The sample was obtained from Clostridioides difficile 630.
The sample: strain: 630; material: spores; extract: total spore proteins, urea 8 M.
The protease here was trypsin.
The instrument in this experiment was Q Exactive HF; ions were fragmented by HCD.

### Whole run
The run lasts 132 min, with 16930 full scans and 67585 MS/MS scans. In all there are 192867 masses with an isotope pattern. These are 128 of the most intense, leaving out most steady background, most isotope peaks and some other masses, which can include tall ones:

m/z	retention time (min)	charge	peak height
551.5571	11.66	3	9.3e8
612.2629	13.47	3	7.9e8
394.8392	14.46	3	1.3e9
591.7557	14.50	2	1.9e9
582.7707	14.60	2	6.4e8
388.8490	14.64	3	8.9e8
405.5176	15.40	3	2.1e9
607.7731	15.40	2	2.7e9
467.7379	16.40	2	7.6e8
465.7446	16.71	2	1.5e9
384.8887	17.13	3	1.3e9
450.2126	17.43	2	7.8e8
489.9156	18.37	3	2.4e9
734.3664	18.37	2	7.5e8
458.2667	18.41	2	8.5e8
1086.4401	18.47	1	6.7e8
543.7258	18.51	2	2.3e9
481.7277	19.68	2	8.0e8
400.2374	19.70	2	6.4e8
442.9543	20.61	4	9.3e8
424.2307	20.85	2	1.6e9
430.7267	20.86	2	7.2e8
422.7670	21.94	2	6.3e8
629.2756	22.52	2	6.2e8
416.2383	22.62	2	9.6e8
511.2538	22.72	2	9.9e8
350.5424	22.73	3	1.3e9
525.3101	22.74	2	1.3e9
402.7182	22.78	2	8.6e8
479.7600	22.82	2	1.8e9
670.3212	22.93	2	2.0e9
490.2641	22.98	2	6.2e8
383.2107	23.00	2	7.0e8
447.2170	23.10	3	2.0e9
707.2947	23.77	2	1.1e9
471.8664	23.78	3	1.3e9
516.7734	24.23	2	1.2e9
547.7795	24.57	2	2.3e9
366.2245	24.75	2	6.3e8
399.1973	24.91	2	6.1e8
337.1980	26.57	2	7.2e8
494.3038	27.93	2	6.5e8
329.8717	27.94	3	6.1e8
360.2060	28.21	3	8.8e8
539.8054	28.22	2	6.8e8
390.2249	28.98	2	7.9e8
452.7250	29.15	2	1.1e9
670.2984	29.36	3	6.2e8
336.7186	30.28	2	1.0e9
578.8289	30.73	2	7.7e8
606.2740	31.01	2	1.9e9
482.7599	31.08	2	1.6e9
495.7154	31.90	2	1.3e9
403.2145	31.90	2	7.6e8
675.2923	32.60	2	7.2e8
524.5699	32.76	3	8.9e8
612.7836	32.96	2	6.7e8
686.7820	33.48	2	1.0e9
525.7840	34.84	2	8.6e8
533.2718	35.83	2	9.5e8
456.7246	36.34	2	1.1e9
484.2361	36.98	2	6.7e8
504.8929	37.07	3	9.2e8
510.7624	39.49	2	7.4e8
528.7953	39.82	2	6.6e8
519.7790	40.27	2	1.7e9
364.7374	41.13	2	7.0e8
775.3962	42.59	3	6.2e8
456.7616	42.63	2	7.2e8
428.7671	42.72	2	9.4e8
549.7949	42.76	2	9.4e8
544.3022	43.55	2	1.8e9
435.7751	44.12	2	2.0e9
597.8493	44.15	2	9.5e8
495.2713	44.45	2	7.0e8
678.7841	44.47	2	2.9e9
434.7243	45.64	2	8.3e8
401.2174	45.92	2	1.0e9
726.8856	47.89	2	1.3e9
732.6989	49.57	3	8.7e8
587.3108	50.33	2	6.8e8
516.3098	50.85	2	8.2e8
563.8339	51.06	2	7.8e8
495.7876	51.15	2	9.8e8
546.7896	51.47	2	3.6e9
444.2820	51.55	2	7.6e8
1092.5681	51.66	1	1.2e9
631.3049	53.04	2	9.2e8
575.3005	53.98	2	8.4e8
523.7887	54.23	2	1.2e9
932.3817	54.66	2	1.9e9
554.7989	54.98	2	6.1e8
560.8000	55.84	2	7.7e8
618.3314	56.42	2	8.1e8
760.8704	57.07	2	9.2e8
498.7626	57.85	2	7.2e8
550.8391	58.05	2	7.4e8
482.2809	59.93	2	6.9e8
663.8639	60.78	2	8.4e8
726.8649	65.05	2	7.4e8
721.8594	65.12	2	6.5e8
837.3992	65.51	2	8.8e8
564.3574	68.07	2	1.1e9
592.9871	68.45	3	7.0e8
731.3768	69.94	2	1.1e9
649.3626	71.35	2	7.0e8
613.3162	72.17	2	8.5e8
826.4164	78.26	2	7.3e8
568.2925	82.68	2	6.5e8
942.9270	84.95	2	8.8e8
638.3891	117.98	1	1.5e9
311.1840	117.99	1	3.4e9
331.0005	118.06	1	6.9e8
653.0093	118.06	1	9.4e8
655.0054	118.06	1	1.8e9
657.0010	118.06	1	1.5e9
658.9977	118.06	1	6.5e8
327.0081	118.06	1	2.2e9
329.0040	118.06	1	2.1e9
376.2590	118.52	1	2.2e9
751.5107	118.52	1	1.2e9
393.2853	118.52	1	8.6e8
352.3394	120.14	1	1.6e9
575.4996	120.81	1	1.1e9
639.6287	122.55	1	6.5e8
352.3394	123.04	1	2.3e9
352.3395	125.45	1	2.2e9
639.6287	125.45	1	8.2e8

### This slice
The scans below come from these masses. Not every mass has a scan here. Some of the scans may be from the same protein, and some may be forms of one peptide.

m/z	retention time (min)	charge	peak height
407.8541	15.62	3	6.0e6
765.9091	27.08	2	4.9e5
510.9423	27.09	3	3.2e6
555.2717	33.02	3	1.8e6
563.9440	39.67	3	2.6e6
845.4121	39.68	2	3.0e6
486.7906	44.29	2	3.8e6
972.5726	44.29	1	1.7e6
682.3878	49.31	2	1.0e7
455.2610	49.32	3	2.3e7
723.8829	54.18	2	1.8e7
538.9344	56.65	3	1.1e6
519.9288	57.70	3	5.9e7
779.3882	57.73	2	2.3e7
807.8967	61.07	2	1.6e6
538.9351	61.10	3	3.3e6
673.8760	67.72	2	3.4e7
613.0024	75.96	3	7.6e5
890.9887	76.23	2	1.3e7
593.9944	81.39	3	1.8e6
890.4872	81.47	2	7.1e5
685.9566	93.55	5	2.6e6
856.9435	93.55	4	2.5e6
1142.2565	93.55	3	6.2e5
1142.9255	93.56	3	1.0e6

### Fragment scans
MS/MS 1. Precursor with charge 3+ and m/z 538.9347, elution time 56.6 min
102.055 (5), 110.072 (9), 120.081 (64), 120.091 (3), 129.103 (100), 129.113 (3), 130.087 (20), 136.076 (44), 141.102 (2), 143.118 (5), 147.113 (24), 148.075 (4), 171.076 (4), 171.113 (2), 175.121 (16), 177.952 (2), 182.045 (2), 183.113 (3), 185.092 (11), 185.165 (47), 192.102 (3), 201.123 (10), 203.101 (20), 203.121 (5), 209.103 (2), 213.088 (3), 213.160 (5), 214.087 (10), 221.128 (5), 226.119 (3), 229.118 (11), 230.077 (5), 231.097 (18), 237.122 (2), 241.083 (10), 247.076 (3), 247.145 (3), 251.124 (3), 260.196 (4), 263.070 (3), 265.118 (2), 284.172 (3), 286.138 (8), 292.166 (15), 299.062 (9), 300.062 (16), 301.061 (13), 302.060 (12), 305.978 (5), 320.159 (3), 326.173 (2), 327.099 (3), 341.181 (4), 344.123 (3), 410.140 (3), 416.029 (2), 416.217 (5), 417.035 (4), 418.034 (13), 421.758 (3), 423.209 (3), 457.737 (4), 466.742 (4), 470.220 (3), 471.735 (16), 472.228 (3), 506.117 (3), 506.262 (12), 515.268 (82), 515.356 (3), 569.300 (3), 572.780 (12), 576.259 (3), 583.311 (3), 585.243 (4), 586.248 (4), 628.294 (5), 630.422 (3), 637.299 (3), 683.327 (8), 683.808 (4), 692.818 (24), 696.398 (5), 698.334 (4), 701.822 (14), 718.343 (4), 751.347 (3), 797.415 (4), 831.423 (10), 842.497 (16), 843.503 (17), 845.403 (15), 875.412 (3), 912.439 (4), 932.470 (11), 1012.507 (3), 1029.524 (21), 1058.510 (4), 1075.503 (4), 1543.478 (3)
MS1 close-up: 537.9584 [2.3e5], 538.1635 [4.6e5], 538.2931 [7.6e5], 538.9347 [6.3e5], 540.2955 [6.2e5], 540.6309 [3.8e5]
Peaks accounted for:
102.055  E immonium
110.072  H immonium
129.113  R immonium
136.076  Y immonium
175.121  y1
185.165  a2
213.160  b2
416.217  y5^2
457.737  y6-H2O^2
466.742  y6^2
506.262  y7-H2O^2
515.268  y7^2
572.780  y8^2
628.294  y9-H2O^2
637.299  y9^2
683.327  b6
692.818  y10-H2O^2
701.822  y10^2
718.343  y4
751.347  y11^2
831.423  y5
932.470  y6
1012.507  y7-NH3
1029.524  y7
Match: LVEEDPTLH[Carbamidomethyl]WYR [likely, 70%]

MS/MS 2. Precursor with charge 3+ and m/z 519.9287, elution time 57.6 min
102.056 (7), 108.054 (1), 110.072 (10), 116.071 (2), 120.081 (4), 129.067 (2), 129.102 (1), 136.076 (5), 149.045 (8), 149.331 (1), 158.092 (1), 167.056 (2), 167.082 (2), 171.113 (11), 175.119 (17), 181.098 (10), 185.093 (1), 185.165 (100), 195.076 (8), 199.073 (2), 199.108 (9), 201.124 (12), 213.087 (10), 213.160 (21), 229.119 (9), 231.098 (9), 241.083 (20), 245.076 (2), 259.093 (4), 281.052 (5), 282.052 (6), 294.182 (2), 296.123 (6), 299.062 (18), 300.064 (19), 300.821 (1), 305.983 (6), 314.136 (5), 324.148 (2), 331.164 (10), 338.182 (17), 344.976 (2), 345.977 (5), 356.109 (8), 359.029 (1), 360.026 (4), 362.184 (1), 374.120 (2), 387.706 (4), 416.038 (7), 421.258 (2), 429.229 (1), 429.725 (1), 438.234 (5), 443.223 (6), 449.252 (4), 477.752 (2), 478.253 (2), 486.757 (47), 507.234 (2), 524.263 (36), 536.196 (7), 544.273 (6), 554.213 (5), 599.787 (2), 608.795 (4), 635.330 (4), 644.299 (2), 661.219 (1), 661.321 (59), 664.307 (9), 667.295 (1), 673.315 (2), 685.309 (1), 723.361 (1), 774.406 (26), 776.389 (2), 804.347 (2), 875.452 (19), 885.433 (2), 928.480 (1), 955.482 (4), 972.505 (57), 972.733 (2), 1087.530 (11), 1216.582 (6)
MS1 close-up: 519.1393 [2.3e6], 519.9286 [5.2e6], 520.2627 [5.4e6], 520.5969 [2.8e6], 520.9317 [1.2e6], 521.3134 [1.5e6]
Peaks accounted for:
102.056  E immonium
110.072  H immonium
136.076  Y immonium
158.092  y1-NH3
171.113  int(PT-CO)
175.119  y1
181.098  int(PT-H2O)
185.093  int(DP-CO)
185.165  a2
199.108  int(PT)
201.124  int(VE-CO)
213.087  int(DP)
213.160  b2
229.119  int(VE)
231.098  int(EE-CO)
241.083  int(EE-H2O)
245.076  int(ED)
259.093  int(EE)
296.123  int(DPT-H2O)
314.136  int(DPT)
324.148  int(HW)
331.164  y4^2
338.182  y2
356.109  int(EED-H2O)
374.120  int(EED)
387.706  y5^2
429.229  y6-H2O^2
438.234  y6^2
449.252  int(PTLH)
477.752  y7-H2O^2
478.253  y7-H2O^2 isotope
486.757  y7^2
507.234  y3-NH3
524.263  y3
544.273  y8^2
599.787  y9-H2O^2
608.795  y9^2
635.330  int(PTLHW)
644.299  y4-NH3
661.321  y4
664.307  y10-H2O^2
673.315  y10^2
774.406  y5
875.452  y6
955.482  y7-NH3
972.505  y7
1087.530  y8
1216.582  y9
Match: LVEEDPTLHWYR [confident, 99%]

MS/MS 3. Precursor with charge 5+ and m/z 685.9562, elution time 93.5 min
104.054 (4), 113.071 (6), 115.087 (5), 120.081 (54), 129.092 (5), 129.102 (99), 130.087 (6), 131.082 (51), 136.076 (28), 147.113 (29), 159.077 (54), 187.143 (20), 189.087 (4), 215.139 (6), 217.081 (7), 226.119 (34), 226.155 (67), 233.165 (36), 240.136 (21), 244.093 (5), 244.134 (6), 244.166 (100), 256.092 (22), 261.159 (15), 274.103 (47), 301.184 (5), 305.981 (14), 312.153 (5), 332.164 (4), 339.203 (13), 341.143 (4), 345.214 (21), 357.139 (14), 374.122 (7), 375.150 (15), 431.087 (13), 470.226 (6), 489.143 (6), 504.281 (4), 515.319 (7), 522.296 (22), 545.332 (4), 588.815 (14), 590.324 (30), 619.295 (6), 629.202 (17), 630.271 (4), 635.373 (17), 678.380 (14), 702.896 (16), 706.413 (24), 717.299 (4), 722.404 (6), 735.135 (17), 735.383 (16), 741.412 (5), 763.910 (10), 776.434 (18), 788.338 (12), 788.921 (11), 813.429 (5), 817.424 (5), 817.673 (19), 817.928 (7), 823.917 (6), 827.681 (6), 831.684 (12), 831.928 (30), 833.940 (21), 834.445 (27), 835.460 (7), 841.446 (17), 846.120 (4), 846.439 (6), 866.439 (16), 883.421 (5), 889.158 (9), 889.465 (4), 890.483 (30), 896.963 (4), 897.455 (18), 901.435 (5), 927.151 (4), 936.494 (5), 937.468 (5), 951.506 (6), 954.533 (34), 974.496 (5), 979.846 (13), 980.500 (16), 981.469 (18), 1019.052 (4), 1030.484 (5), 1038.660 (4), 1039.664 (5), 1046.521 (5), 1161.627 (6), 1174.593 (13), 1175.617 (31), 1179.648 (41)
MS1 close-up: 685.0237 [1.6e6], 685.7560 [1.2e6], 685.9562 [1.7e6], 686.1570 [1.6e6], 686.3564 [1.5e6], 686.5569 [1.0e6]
Peaks accounted for:
120.081  F immonium
129.102  y1-H2O
130.087  y1-NH3
131.082  a2
136.076  Y immonium
147.113  y1
159.077  b2
187.143  int(TI-CO)
189.087  int(DT-CO)
215.139  int(TI)
217.081  int(DT)
226.119  int(PQ)
226.155  y2-H2O
244.166  y2
256.092  b3-H2O
274.103  b3
339.203  int(PQI)
345.214  y3
357.139  b4-H2O
375.150  b4
470.226  b5-H2O
504.281  int(KIDF)
515.319  y5
590.324  y10^2
678.380  y6
702.896  y12^2
776.434  y13^2
833.940  y14^2
834.445  y14^2 isotope
841.446  y7
846.120  y22^3
890.483  y15^2
927.151  y24^3
937.468  b18^2
954.533  y8
979.846  y26^3
1019.052  y17^2
1161.627  y10-H2O
1175.617  y20^2
1179.648  y10
Match: TGDTISADKDAEALEKIDFPKPQIYYAVTPK selected as M+1 [confident, 99%]

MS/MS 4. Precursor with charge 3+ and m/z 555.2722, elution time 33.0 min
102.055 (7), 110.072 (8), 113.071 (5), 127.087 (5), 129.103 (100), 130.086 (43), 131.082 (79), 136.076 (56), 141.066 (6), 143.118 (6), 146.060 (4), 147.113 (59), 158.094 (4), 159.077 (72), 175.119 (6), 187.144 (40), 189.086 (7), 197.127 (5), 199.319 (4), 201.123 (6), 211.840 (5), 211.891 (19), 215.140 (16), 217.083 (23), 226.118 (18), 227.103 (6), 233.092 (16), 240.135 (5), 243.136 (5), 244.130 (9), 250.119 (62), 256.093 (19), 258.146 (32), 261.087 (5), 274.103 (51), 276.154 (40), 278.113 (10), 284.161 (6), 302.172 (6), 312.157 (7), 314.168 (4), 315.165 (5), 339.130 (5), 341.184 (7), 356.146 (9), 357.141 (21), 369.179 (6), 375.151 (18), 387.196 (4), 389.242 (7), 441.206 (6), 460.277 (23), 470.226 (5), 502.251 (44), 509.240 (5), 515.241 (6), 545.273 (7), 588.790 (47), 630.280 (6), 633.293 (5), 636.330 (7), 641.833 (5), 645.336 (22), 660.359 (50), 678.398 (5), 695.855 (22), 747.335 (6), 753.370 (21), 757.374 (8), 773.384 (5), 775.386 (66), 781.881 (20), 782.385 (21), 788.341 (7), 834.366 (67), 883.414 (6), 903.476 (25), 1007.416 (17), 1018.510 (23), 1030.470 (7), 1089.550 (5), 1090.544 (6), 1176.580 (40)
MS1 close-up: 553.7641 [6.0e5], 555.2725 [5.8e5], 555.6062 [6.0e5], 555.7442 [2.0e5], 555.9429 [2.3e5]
Peaks accounted for:
102.055  E immonium
129.103  y1-H2O
130.086  y1-NH3
131.082  a2
141.066  b2-H2O
147.113  y1
159.077  b2
187.144  int(TI-CO)
189.086  int(DT-CO)
197.127  int(TI-H2O)
201.123  int(IS)
215.140  int(TI)
217.083  int(DT)
243.136  int(LE)
244.130  int(DK)
256.093  b3-H2O
258.146  y2-H2O
274.103  b3
276.154  y2
284.161  int(TIS-H2O)
302.172  int(TIS)
315.165  int(ADK)
357.141  b4-H2O
375.151  b4
389.242  y3
460.277  y4
470.226  b5-H2O
545.273  y10^2
588.790  y11^2
636.330  y12-H2O^2
645.336  y12^2
660.359  y6
695.855  y13^2
753.370  y14^2
757.374  y7-H2O
775.386  y7
781.881  y15^2
782.385  y15^2 isotope
903.476  y8
1018.510  y9
1089.550  y10
1090.544  y10 isotope
1176.580  y11
Match: TGDTISADKDAEALEK [confident, 99%]

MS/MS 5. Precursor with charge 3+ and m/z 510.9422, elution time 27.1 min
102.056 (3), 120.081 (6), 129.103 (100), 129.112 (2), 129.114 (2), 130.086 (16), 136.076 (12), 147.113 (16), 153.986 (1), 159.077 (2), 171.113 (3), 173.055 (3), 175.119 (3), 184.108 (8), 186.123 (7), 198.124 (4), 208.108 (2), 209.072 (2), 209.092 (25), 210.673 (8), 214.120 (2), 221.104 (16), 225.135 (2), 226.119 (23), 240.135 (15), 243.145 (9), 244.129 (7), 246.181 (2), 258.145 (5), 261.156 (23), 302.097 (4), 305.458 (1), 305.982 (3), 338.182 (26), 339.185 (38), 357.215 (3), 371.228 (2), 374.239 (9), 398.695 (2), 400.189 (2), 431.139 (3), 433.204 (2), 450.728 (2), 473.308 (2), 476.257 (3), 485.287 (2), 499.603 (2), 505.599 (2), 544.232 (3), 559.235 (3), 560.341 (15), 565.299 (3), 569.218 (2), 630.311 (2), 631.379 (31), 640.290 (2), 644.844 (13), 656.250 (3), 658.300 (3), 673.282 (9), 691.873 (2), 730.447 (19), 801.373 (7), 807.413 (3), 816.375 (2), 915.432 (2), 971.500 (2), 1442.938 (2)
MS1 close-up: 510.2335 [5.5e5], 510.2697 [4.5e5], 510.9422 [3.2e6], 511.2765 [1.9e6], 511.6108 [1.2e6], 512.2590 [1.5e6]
Peaks accounted for:
102.056  E immonium
129.103  y1-H2O
130.086  y1-NH3
147.113  y1
225.135  b2-H2O
226.119  b2-NH3
240.135  int(VAS-H2O)
243.145  b2
244.129  y2-NH3
258.145  int(VAS)
261.156  y2
302.097  int(GDE)
357.215  y3-NH3
371.228  int(ASVL)
374.239  y3
431.139  int(GDEE)
450.728  b8^2
473.308  y4
485.287  y9-H2O^2
544.232  b5
560.341  y5
631.379  y6
644.844  y12^2
656.250  b6-NH3
673.282  b6
730.447  y7
801.373  b7
Match: NKGDEEKVASVLNK [confident, 99%]

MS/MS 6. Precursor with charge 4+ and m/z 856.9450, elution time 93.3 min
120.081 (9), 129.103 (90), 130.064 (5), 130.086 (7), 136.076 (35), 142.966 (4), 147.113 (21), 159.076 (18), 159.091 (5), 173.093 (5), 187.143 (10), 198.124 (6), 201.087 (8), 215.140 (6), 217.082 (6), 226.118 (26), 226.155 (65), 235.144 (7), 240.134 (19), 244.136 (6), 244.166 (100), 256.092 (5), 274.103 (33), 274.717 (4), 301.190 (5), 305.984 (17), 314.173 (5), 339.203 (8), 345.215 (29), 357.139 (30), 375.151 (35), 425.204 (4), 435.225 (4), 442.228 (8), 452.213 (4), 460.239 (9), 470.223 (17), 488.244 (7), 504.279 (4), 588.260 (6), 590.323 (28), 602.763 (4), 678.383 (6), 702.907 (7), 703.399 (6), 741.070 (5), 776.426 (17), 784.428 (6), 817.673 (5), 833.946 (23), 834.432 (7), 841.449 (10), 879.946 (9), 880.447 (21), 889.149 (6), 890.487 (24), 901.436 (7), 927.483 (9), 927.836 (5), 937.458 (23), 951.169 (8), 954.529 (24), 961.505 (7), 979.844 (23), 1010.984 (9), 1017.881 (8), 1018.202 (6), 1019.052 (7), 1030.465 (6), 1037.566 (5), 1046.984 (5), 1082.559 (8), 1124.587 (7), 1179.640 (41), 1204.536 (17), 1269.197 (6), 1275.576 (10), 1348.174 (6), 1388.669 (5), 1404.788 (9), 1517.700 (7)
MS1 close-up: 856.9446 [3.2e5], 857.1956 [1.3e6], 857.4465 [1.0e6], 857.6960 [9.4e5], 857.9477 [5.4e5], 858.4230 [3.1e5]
Against scan 4, the neutral mass is about 1760.96 Da heavier. Shared peaks include that scan's b2, b3, b4 and y1.
Peaks accounted for:
120.081  F immonium
129.103  y1-H2O
130.086  y1-NH3
136.076  Y immonium
147.113  y1
159.076  b2
173.093  int(AE-CO)
187.143  int(TI-CO)
198.124  int(PQ-CO)
201.087  int(AE)
215.140  int(TI)
217.082  int(DT)
226.118  int(PQ)
226.155  y2-H2O
244.166  y2
256.092  b3-H2O
274.103  b3
314.173  int(EAL)
339.203  int(PQI)
345.215  y3
357.139  b4-H2O
375.151  b4
435.225  int(YAVT)
470.223  b5-H2O
504.279  int(KIDF)
590.323  y10^2
602.763  b12^2
678.383  y6
702.907  y12^2
741.070  y19^3
776.426  y13^2
833.946  y14^2
841.449  y7
879.946  b17^2
890.487  y15^2
937.458  b18^2
954.529  y8
979.844  y26^3
1010.984  b19^2
1019.052  y17^2
1179.640  y10
1204.536  b12
1275.576  b13
1388.669  b14
1404.788  y12
1517.700  b15
Match: TGDTISADKDAEALEKIDFPKPQIYYAVTPK [confident, 99%]

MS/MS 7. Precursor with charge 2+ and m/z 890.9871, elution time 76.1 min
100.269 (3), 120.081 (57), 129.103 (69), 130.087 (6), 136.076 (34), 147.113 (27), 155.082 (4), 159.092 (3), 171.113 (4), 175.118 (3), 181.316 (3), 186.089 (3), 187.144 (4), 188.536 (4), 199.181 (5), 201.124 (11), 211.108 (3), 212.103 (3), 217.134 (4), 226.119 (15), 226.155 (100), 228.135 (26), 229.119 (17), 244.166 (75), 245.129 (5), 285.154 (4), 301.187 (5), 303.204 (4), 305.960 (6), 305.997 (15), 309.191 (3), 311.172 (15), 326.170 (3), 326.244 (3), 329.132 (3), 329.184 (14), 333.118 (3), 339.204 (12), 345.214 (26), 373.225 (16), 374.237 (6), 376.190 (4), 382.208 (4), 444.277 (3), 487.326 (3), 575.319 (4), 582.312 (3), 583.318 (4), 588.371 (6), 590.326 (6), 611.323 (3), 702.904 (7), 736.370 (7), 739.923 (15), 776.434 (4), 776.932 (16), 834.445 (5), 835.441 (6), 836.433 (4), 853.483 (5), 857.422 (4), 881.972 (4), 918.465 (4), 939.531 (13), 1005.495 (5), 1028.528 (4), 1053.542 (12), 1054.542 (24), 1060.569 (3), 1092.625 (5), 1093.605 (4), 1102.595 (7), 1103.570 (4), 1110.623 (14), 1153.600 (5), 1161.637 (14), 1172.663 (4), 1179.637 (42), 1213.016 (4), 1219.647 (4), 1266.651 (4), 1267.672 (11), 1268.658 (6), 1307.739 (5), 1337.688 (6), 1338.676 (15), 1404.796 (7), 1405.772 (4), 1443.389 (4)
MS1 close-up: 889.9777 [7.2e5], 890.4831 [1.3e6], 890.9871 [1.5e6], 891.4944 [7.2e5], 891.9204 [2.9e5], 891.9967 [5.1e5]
Peaks accounted for:
120.081  F immonium
129.103  y1-H2O
130.087  y1-NH3
136.076  Y immonium
147.113  y1
201.124  a2
211.108  b2-H2O
226.155  y2-H2O
229.119  b2
244.166  y2
339.204  int(PQI)
345.214  y3
373.225  int(FPK)
376.190  b3
590.326  y10^2
702.904  y12^2
736.370  int(PQIYYA)
776.434  y13^2
776.932  y13^2 isotope
881.972  p-NH3^2
939.531  b8
1102.595  b9
1161.637  y10-H2O
1179.637  y10
1307.739  y11
1404.796  y12
Match: IDFPKPQIYYAVTPK selected as M+1 [confident, 99%]

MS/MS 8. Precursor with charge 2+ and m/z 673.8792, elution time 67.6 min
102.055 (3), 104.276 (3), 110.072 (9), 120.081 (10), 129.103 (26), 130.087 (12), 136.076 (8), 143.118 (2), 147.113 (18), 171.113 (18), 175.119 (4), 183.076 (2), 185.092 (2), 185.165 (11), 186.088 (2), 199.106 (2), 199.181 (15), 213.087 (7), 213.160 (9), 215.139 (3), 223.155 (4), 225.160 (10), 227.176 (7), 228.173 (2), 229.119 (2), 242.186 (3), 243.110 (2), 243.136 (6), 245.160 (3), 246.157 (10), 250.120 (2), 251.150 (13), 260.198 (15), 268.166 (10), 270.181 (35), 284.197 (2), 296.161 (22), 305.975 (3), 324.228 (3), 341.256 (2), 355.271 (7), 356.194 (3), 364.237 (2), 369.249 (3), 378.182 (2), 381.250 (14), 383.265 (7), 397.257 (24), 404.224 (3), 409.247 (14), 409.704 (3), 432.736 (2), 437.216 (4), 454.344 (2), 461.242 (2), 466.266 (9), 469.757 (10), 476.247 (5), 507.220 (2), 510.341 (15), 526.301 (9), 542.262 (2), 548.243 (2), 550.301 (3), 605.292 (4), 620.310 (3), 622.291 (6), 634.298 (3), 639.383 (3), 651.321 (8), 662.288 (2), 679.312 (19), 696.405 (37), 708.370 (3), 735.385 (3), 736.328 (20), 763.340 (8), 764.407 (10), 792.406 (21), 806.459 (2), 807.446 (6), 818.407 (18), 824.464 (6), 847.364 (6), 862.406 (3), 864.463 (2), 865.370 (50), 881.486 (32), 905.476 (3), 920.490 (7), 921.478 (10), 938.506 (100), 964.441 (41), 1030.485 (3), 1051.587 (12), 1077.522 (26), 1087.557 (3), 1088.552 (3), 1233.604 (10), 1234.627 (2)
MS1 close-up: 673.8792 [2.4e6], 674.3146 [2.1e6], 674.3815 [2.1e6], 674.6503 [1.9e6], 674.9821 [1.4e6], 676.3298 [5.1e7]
Peaks accounted for:
102.055  E immonium
110.072  H immonium
129.103  y1-H2O
130.087  y1-NH3
143.118  int(LG-CO)
147.113  y1
171.113  int(LG)
183.076  b2
186.088  int(GQ)
199.181  int(LL-CO)
215.139  int(EL-CO)
223.155  int(LH-CO)
227.176  int(LL)
242.186  y2-H2O
243.110  int(GGQ)
243.136  int(EL)
251.150  int(LH)
260.198  y2
268.166  a3
284.197  int(LLG)
296.161  b3
356.194  int(LGGQ)
364.237  int(LHI)
381.250  a4
397.257  y3
404.224  y7-NH3^2
409.247  b4
432.736  y8-NH3^2
437.216  int(GELH)
461.242  y9-NH3^2
466.266  b5
469.757  y9^2
510.341  y4
526.301  y10^2
639.383  y5
696.405  y6
708.370  b8
806.459  y7-H2O
824.464  y7
864.463  y8-NH3
881.486  y8
920.490  y9-H2O
921.478  y9-NH3
938.506  y9
1051.587  y10
1087.557  b11
1088.552  b11 isotope
Match: [Gln->pyro-Glu]-QALLGGQGELHIK [probable, 90%]
Likely also present: HTTFFEVEPDPTLEC[Carbamidomethyl]AK (3+), giving y3 378.182, y5 620.310, b5 634.298, b6 763.340, y7 818.407, b7 862.406, y9 1030.485

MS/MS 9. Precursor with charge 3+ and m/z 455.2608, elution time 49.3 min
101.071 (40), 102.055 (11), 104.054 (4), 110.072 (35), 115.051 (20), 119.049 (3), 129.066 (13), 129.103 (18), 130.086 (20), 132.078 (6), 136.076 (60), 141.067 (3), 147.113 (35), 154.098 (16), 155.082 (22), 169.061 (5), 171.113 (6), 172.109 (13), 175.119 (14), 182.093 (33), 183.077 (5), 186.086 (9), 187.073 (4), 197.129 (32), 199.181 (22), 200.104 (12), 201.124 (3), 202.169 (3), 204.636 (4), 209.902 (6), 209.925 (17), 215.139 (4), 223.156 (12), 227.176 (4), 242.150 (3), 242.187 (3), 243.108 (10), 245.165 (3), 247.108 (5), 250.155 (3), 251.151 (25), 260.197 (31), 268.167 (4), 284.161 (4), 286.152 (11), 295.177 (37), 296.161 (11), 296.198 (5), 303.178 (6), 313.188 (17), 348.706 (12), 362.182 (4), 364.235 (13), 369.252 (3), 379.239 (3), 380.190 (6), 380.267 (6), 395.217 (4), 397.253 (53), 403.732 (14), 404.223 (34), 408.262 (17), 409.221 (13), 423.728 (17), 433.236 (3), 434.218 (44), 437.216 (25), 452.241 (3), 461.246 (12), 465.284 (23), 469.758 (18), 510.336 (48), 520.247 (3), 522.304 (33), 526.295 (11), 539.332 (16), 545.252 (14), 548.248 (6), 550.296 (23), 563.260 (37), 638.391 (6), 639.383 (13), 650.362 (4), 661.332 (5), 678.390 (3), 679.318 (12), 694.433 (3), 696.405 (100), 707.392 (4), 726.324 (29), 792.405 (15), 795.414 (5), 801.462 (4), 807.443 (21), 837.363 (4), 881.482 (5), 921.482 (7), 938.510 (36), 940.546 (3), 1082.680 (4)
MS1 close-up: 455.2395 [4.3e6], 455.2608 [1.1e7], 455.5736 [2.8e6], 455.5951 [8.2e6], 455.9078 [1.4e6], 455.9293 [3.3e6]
Relative to scan 8, this peptide measures about 17.02 Da heavier. Shared peaks include scan 8's y3, y4, y5, y6, y8, y9, y9^2 and y10^2.
Peaks accounted for:
101.071  a1
102.055  E immonium
110.072  H immonium
115.051  int(GG)
129.103  y1-H2O
130.086  y1-NH3
147.113  y1
169.061  int(GE-H2O)
171.113  int(LG)
172.109  a2
182.093  b2-H2O
183.077  b2-NH3
186.086  int(GQ)
187.073  int(GE)
199.181  int(LL-CO)
200.104  b2
223.156  int(LH-CO)
227.176  int(LL)
242.187  y2-H2O
243.108  int(GGQ)
251.151  int(LH)
260.197  y2
295.177  b3-H2O
296.161  b3-NH3
313.188  b3
348.706  y6^2
362.182  int(ELH-H2O)
364.235  int(LHI)
380.190  int(ELH)
397.253  y3
403.732  y7-H2O^2
404.223  y7-NH3^2
408.262  b4-H2O
437.216  int(GELH)
461.246  y9-NH3^2
465.284  b5-H2O
469.758  y9^2
510.336  y4
522.304  b6-H2O
526.295  y10^2
639.383  y5
650.362  b7-H2O
678.390  y6-H2O
696.405  y6
707.392  b8-H2O
807.443  y7-NH3
881.482  y8
921.482  y9-NH3
938.510  y9
Match: QALLGGQGELHIK [confident, 99%]

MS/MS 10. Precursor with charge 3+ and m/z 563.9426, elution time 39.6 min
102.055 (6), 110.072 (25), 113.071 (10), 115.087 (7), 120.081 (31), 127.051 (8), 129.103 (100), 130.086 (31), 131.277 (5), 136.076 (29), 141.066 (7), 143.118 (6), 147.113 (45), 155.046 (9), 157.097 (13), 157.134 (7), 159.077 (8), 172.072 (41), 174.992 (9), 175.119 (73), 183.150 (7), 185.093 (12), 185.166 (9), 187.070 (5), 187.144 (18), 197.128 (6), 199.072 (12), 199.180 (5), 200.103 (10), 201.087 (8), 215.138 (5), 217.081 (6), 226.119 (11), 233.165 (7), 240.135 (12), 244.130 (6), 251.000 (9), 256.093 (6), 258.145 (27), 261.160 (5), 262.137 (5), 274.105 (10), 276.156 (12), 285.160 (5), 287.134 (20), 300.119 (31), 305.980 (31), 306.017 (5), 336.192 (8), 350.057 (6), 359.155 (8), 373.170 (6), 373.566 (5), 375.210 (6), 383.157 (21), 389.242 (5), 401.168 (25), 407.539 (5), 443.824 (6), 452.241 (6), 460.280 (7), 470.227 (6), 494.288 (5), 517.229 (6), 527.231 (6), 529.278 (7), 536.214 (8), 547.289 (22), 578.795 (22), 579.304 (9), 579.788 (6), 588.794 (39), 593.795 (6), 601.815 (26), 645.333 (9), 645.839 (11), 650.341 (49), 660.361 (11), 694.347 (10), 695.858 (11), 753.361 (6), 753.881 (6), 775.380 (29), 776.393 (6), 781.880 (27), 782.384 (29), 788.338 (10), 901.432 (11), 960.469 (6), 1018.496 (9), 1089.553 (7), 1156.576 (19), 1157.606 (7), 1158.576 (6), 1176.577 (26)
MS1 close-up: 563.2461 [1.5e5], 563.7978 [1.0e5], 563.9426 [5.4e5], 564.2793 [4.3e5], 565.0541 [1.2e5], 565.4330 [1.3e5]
Relative to scan 4, this peptide measures about 26.01 Da heavier. The peaks in common include scan 4's y9, y10, y11, y11^2, y12^2, y13^2, y14^2 and y15^2. Moved by the same mass: scan 4's b2 to 185.093, b3 to 300.119, b4 to 401.168.
Peaks accounted for:
102.055  E immonium
129.103  y1-H2O
130.086  y1-NH3
147.113  y1
157.097  a2
185.093  b2
256.093  int(GDT-H2O)
258.145  y2-H2O
274.105  int(GDT)
276.156  y2
300.119  b3
359.155  int(DKD)
373.170  a4
383.157  b4-H2O
389.242  y3
401.168  b4
452.241  y8^2
460.280  y4
579.788  y11-H2O^2
588.794  y11^2
645.333  y12^2
645.839  y12^2 isotope
660.361  y6
695.858  y13^2
753.361  y14^2
775.380  y7
781.880  y15^2
782.384  y15^2 isotope
1018.496  y9
1089.553  y10
1158.576  y11-H2O
1176.577  y11
Match: [Delta:H(2)C(2)]-TGDTISADKDAEALEK [probable, 85%]

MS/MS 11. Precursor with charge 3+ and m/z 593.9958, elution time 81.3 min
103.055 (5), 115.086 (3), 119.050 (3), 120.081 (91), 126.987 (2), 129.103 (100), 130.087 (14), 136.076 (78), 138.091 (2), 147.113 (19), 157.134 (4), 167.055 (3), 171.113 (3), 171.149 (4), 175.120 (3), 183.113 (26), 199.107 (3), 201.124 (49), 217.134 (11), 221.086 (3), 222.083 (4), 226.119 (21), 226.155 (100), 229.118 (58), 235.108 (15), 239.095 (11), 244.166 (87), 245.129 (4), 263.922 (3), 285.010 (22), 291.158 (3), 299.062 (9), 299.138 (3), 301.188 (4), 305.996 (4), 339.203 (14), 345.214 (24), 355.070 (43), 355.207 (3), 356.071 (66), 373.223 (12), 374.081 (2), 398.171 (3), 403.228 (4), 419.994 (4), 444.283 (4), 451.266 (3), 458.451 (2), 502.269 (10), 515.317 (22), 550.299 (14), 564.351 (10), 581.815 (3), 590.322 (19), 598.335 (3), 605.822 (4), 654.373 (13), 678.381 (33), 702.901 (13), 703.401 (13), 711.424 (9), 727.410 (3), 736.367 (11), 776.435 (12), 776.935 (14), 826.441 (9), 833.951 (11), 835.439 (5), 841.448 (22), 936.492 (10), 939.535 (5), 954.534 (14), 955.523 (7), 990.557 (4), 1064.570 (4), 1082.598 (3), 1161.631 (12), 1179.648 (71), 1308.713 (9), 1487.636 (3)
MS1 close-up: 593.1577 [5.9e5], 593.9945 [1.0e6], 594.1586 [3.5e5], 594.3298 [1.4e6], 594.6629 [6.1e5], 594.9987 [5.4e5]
Against scan 6, the neutral mass is about 1644.79 Da lighter. Shared peaks include scan 6's y6, y7, y8, y10, y10^2, y12^2, y13^2 and y14^2.
Peaks accounted for:
120.081  F immonium
129.103  y1-H2O
130.087  y1-NH3
136.076  Y immonium
147.113  y1
171.113  int(AV)
199.107  int(TP)
201.124  a2
217.134  int(FP-CO)
226.119  int(PQ)
226.155  y2-H2O
229.118  b2
235.108  int(YA)
244.166  y2
245.129  int(FP)
339.203  int(PQI)
345.214  y3
373.223  int(FPK)
398.171  int(YYA)
444.283  y4
451.266  int(PKPQ)
502.269  int(PQIY)
515.317  y5
564.351  int(PKPQI)
581.815  y10-NH3^2
590.322  y10^2
654.373  y11^2
678.381  y6
702.901  y12^2
703.401  y12^2 isotope
727.410  int(PKPQIY)
736.367  int(PQIYYA)
776.435  y13^2
776.935  y13^2 isotope
826.441  b7
833.951  y14^2
841.448  y7
939.535  b8
954.534  y8
1064.570  y9-H2O
1082.598  y9
1161.631  y10-H2O
1179.648  y10
Match: IDFPKPQIYYAVTPK [confident, 99%]

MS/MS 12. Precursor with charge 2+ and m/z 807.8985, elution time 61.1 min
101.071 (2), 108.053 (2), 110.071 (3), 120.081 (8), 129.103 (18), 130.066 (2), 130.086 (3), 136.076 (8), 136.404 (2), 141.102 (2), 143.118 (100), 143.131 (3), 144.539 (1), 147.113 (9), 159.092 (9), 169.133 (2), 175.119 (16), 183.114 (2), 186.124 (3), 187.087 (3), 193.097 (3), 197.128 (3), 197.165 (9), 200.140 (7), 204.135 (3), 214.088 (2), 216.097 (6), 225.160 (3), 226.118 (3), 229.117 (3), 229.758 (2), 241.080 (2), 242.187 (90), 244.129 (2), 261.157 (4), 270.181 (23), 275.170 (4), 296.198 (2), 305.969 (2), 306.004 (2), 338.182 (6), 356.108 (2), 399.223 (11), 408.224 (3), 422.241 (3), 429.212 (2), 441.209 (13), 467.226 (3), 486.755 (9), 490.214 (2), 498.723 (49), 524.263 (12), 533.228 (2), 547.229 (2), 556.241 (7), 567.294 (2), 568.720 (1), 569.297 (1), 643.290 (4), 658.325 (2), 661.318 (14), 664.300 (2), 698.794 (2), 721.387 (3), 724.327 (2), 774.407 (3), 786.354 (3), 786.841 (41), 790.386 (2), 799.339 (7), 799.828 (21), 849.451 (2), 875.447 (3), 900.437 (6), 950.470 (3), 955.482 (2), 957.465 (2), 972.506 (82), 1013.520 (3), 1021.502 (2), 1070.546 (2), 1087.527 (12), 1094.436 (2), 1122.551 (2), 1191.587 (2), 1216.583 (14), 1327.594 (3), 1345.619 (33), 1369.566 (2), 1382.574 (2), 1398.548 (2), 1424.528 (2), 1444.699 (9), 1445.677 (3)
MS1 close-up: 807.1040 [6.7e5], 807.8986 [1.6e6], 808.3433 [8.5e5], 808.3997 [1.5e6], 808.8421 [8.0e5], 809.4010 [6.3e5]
Compared with scan 2, this peptide measures about 57.02 Da heavier. Shared peaks include scan 2's y3, y4, y5, y6, y7, y7^2, y8 and y9. Moved by the same mass: that scan's b2 to 270.181.
Peaks accounted for:
110.071  H immonium
136.076  Y immonium
143.118  a1
159.092  W immonium
175.119  y1
229.117  int(VE)
242.187  a2
270.181  b2
338.182  y2
399.223  b3
486.755  y7^2
524.263  y3
643.290  b5
661.318  y4
664.300  y10-H2O^2
774.407  y5
875.447  y6
955.482  y7-NH3
972.506  y7
1087.527  y8
1216.583  y9
1327.594  y10-H2O
1345.619  y10
1444.699  y11
Match: [Carbamidomethyl]-LVEEDPTLHWYR [probable, 85%]

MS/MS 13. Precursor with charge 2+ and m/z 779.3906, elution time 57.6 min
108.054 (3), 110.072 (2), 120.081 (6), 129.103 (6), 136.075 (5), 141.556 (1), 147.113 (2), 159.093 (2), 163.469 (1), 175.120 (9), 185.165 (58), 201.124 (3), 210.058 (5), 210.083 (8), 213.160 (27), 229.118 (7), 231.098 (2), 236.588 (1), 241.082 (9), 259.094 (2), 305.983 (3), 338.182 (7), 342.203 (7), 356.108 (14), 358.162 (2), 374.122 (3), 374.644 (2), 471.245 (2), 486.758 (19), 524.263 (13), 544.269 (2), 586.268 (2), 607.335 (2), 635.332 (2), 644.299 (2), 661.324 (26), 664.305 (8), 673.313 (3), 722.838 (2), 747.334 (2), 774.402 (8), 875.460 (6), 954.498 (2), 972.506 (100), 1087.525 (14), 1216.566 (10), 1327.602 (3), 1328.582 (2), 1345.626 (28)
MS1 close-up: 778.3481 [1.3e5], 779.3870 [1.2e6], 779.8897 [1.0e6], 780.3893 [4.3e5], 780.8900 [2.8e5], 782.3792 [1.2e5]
The same neutral mass as scan 2, at another charge and at about the same time. Recurring here: scan 2's y5, y6, y7, y7^2, y8, y8^2, y9 and y10^2.
Peaks accounted for:
110.072  H immonium
136.075  Y immonium
159.093  W immonium
175.120  y1
185.165  a2
201.124  int(VE-CO)
213.160  b2
229.118  int(VE)
231.098  int(EE-CO)
241.082  int(EE-H2O)
259.094  int(EE)
338.182  y2
342.203  b3
356.108  int(EED-H2O)
358.162  int(VEE)
374.122  int(EED)
471.245  b4
486.758  y7^2
524.263  y3
544.269  y8^2
586.268  b5
635.332  int(PTLHW)
644.299  y4-NH3
661.324  y4
664.305  y10-H2O^2
673.313  y10^2
722.838  y11^2
774.402  y5
875.460  y6
954.498  y7-H2O
972.506  y7
1087.525  y8
1216.566  y9
1327.602  y10-H2O
1328.582  y10-NH3
1345.626  y10
Match: LVEEDPTLHWYR [confident, 99%]

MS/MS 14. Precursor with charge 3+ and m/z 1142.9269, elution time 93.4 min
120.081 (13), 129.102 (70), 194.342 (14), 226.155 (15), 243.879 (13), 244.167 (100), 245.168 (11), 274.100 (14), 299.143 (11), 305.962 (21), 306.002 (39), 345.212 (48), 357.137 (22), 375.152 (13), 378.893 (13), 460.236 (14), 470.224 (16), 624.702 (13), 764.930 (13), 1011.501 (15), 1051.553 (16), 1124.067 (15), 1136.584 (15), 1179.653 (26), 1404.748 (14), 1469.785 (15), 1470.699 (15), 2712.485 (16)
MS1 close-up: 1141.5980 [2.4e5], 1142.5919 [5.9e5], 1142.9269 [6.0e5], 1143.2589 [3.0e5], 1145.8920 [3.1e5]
Peaks accounted for:
120.081  F immonium
129.102  y1-H2O
226.155  y2-H2O
244.167  y2
274.100  b3
345.212  y3
357.137  b4-H2O
375.152  b4
470.224  b5-H2O
1136.584  p-NH3^3
1179.653  y10
Match: TGDTISADKDAEALEKIDFPKPQIYYAVTPK selected as M+2 [possible, 60%]

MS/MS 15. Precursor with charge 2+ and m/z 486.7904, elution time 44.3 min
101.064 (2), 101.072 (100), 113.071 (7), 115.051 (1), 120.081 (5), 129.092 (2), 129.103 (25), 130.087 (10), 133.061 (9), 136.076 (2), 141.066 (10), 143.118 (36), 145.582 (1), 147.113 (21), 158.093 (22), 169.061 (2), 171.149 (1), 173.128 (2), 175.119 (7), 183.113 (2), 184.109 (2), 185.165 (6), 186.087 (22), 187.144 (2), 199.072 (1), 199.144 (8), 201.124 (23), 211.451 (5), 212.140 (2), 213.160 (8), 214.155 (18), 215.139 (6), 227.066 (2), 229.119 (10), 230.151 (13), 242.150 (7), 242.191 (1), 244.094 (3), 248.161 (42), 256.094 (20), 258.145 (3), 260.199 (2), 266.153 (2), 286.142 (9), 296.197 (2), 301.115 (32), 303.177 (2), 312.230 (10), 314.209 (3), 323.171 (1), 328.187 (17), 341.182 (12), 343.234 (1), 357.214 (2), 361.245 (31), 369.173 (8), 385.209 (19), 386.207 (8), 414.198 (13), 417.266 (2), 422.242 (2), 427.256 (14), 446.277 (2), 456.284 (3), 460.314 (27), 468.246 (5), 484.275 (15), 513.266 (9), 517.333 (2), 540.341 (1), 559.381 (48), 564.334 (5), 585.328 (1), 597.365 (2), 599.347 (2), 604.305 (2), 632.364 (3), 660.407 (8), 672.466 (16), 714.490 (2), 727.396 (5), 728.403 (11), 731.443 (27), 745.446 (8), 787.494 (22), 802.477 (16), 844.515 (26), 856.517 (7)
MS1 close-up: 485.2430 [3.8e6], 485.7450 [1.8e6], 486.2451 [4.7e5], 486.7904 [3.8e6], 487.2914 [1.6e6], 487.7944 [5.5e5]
Peaks accounted for:
101.072  a1
129.103  y1-H2O
130.087  y1-NH3
147.113  y1
158.093  a2
171.149  int(VV-CO)
185.165  int(IV-CO)
186.087  b2
187.144  int(IT-CO)
199.144  int(VV)
201.124  int(DI-CO)
213.160  int(IV)
215.139  int(IT)
229.119  int(DI)
230.151  y2-H2O
248.161  y2
286.142  int(GDI)
296.197  int(VIT-H2O)
301.115  b3
312.230  int(IVV)
314.209  int(VIT)
328.187  int(DIV)
343.234  y3-H2O
361.245  y3
385.209  int(GDIV)
414.198  b4
427.256  int(DIVV)
460.314  y4
513.266  b5
559.381  y5
672.466  y6
787.494  y7
844.515  y8
Match: [Carbamidomethyl]-AGDIVVITK [probable, 90%]

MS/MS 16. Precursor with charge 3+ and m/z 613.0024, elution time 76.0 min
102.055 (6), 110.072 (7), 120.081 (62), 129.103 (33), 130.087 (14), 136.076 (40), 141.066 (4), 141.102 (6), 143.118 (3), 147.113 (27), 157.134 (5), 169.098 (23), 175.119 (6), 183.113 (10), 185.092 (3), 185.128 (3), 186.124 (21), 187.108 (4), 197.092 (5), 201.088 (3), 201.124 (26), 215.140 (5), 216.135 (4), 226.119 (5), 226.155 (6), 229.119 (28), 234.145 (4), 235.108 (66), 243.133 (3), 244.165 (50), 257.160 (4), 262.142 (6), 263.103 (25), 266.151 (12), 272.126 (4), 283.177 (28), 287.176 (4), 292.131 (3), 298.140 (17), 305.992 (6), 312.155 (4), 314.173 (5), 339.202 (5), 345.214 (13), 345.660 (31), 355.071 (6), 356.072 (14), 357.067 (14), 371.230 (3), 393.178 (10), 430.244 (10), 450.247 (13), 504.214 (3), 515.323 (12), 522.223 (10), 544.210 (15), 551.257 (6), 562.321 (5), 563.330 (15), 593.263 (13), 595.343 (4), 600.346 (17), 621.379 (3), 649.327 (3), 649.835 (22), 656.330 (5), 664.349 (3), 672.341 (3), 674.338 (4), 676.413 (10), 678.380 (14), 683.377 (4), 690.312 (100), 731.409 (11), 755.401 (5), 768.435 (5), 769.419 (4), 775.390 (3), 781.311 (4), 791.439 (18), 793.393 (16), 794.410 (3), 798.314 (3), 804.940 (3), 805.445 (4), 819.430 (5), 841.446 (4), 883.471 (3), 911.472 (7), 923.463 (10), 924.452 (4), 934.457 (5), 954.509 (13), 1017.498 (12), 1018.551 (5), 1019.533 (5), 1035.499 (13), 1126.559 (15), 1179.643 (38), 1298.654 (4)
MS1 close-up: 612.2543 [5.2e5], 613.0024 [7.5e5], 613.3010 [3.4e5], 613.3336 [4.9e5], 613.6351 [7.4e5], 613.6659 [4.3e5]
Against scan 11, this peptide measures about 57.02 Da heavier. Recurring here: scan 11's b2, y1, y2, y3, y5, y6, y7 and y10. Moved by the same mass, divided by the ion's charge: scan 11's b7 to 883.471, y12^2 to 731.409, y13^2 to 804.940.
Peaks accounted for:
120.081  F immonium
129.103  y1-H2O
130.087  y1-NH3
136.076  Y immonium
147.113  y1
201.124  a2
226.155  y2-H2O
229.119  b2
244.165  y2
339.202  int(PQI)
345.214  y3
430.244  int(FPK[Carbamidomethyl])
515.323  y5
678.380  y6
731.409  y12^2
755.401  b6
804.940  y13^2
805.445  y13^2 isotope
841.446  y7
883.471  b7
1179.643  y10
Match: IDFPK[Carbamidomethyl]PQIYYAVTPK [likely, 70%]

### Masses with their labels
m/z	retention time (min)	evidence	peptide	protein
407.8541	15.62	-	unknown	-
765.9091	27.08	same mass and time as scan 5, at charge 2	NKGDEEKVASVLNK	fusA1
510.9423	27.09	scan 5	NKGDEEKVASVLNK	fusA1
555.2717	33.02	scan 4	TGDTISADKDAEALEK	fusA1
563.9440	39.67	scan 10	[Delta:H(2)C(2)]-TGDTISADKDAEALEK	fusA1
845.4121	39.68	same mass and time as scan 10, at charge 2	[Delta:H(2)C(2)]-TGDTISADKDAEALEK	fusA1
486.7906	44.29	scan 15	[Carbamidomethyl]-AGDIVVITK	fusA1
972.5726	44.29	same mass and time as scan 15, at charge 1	[Carbamidomethyl]-AGDIVVITK	fusA1
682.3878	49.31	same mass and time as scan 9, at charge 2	QALLGGQGELHIK	fusA1
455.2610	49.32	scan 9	QALLGGQGELHIK	fusA1
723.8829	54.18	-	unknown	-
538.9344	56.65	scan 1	LVEEDPTLH[Carbamidomethyl]WYR (uncertain)	fusA1, if the peptide is right
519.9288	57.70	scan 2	LVEEDPTLHWYR	fusA1
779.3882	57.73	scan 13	LVEEDPTLHWYR	fusA1
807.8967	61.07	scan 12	[Carbamidomethyl]-LVEEDPTLHWYR	fusA1
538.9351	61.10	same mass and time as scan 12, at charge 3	[Carbamidomethyl]-LVEEDPTLHWYR	fusA1
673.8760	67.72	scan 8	[Gln->pyro-Glu]-QALLGGQGELHIK	fusA1
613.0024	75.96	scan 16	IDFPK[Carbamidomethyl]PQIYYAVTPK (uncertain)	fusA1, if the peptide is right
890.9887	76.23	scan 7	IDFPKPQIYYAVTPK selected as M+1	fusA1
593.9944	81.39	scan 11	IDFPKPQIYYAVTPK	fusA1
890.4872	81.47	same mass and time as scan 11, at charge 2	IDFPKPQIYYAVTPK	fusA1
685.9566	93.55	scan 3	TGDTISADKDAEALEKIDFPKPQIYYAVTPK selected as M+1	fusA1
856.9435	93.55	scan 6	TGDTISADKDAEALEKIDFPKPQIYYAVTPK	fusA1
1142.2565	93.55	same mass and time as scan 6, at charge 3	TGDTISADKDAEALEKIDFPKPQIYYAVTPK	fusA1
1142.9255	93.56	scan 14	TGDTISADKDAEALEKIDFPKPQIYYAVTPK selected as M+2 (uncertain)	fusA1, if the peptide is right

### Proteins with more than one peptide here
- Scans 2, 3, 4, 5, 6, 7, 8, 9, 10, 11, 12, 13 and 15: 7 peptides of Elongation factor G (EF-G) (fusA1, Q18CA6). These scans cover residues 321-329, 335-391 and 397-409 of its 642 residues. Scans 1, 14 and 16 may belong here too.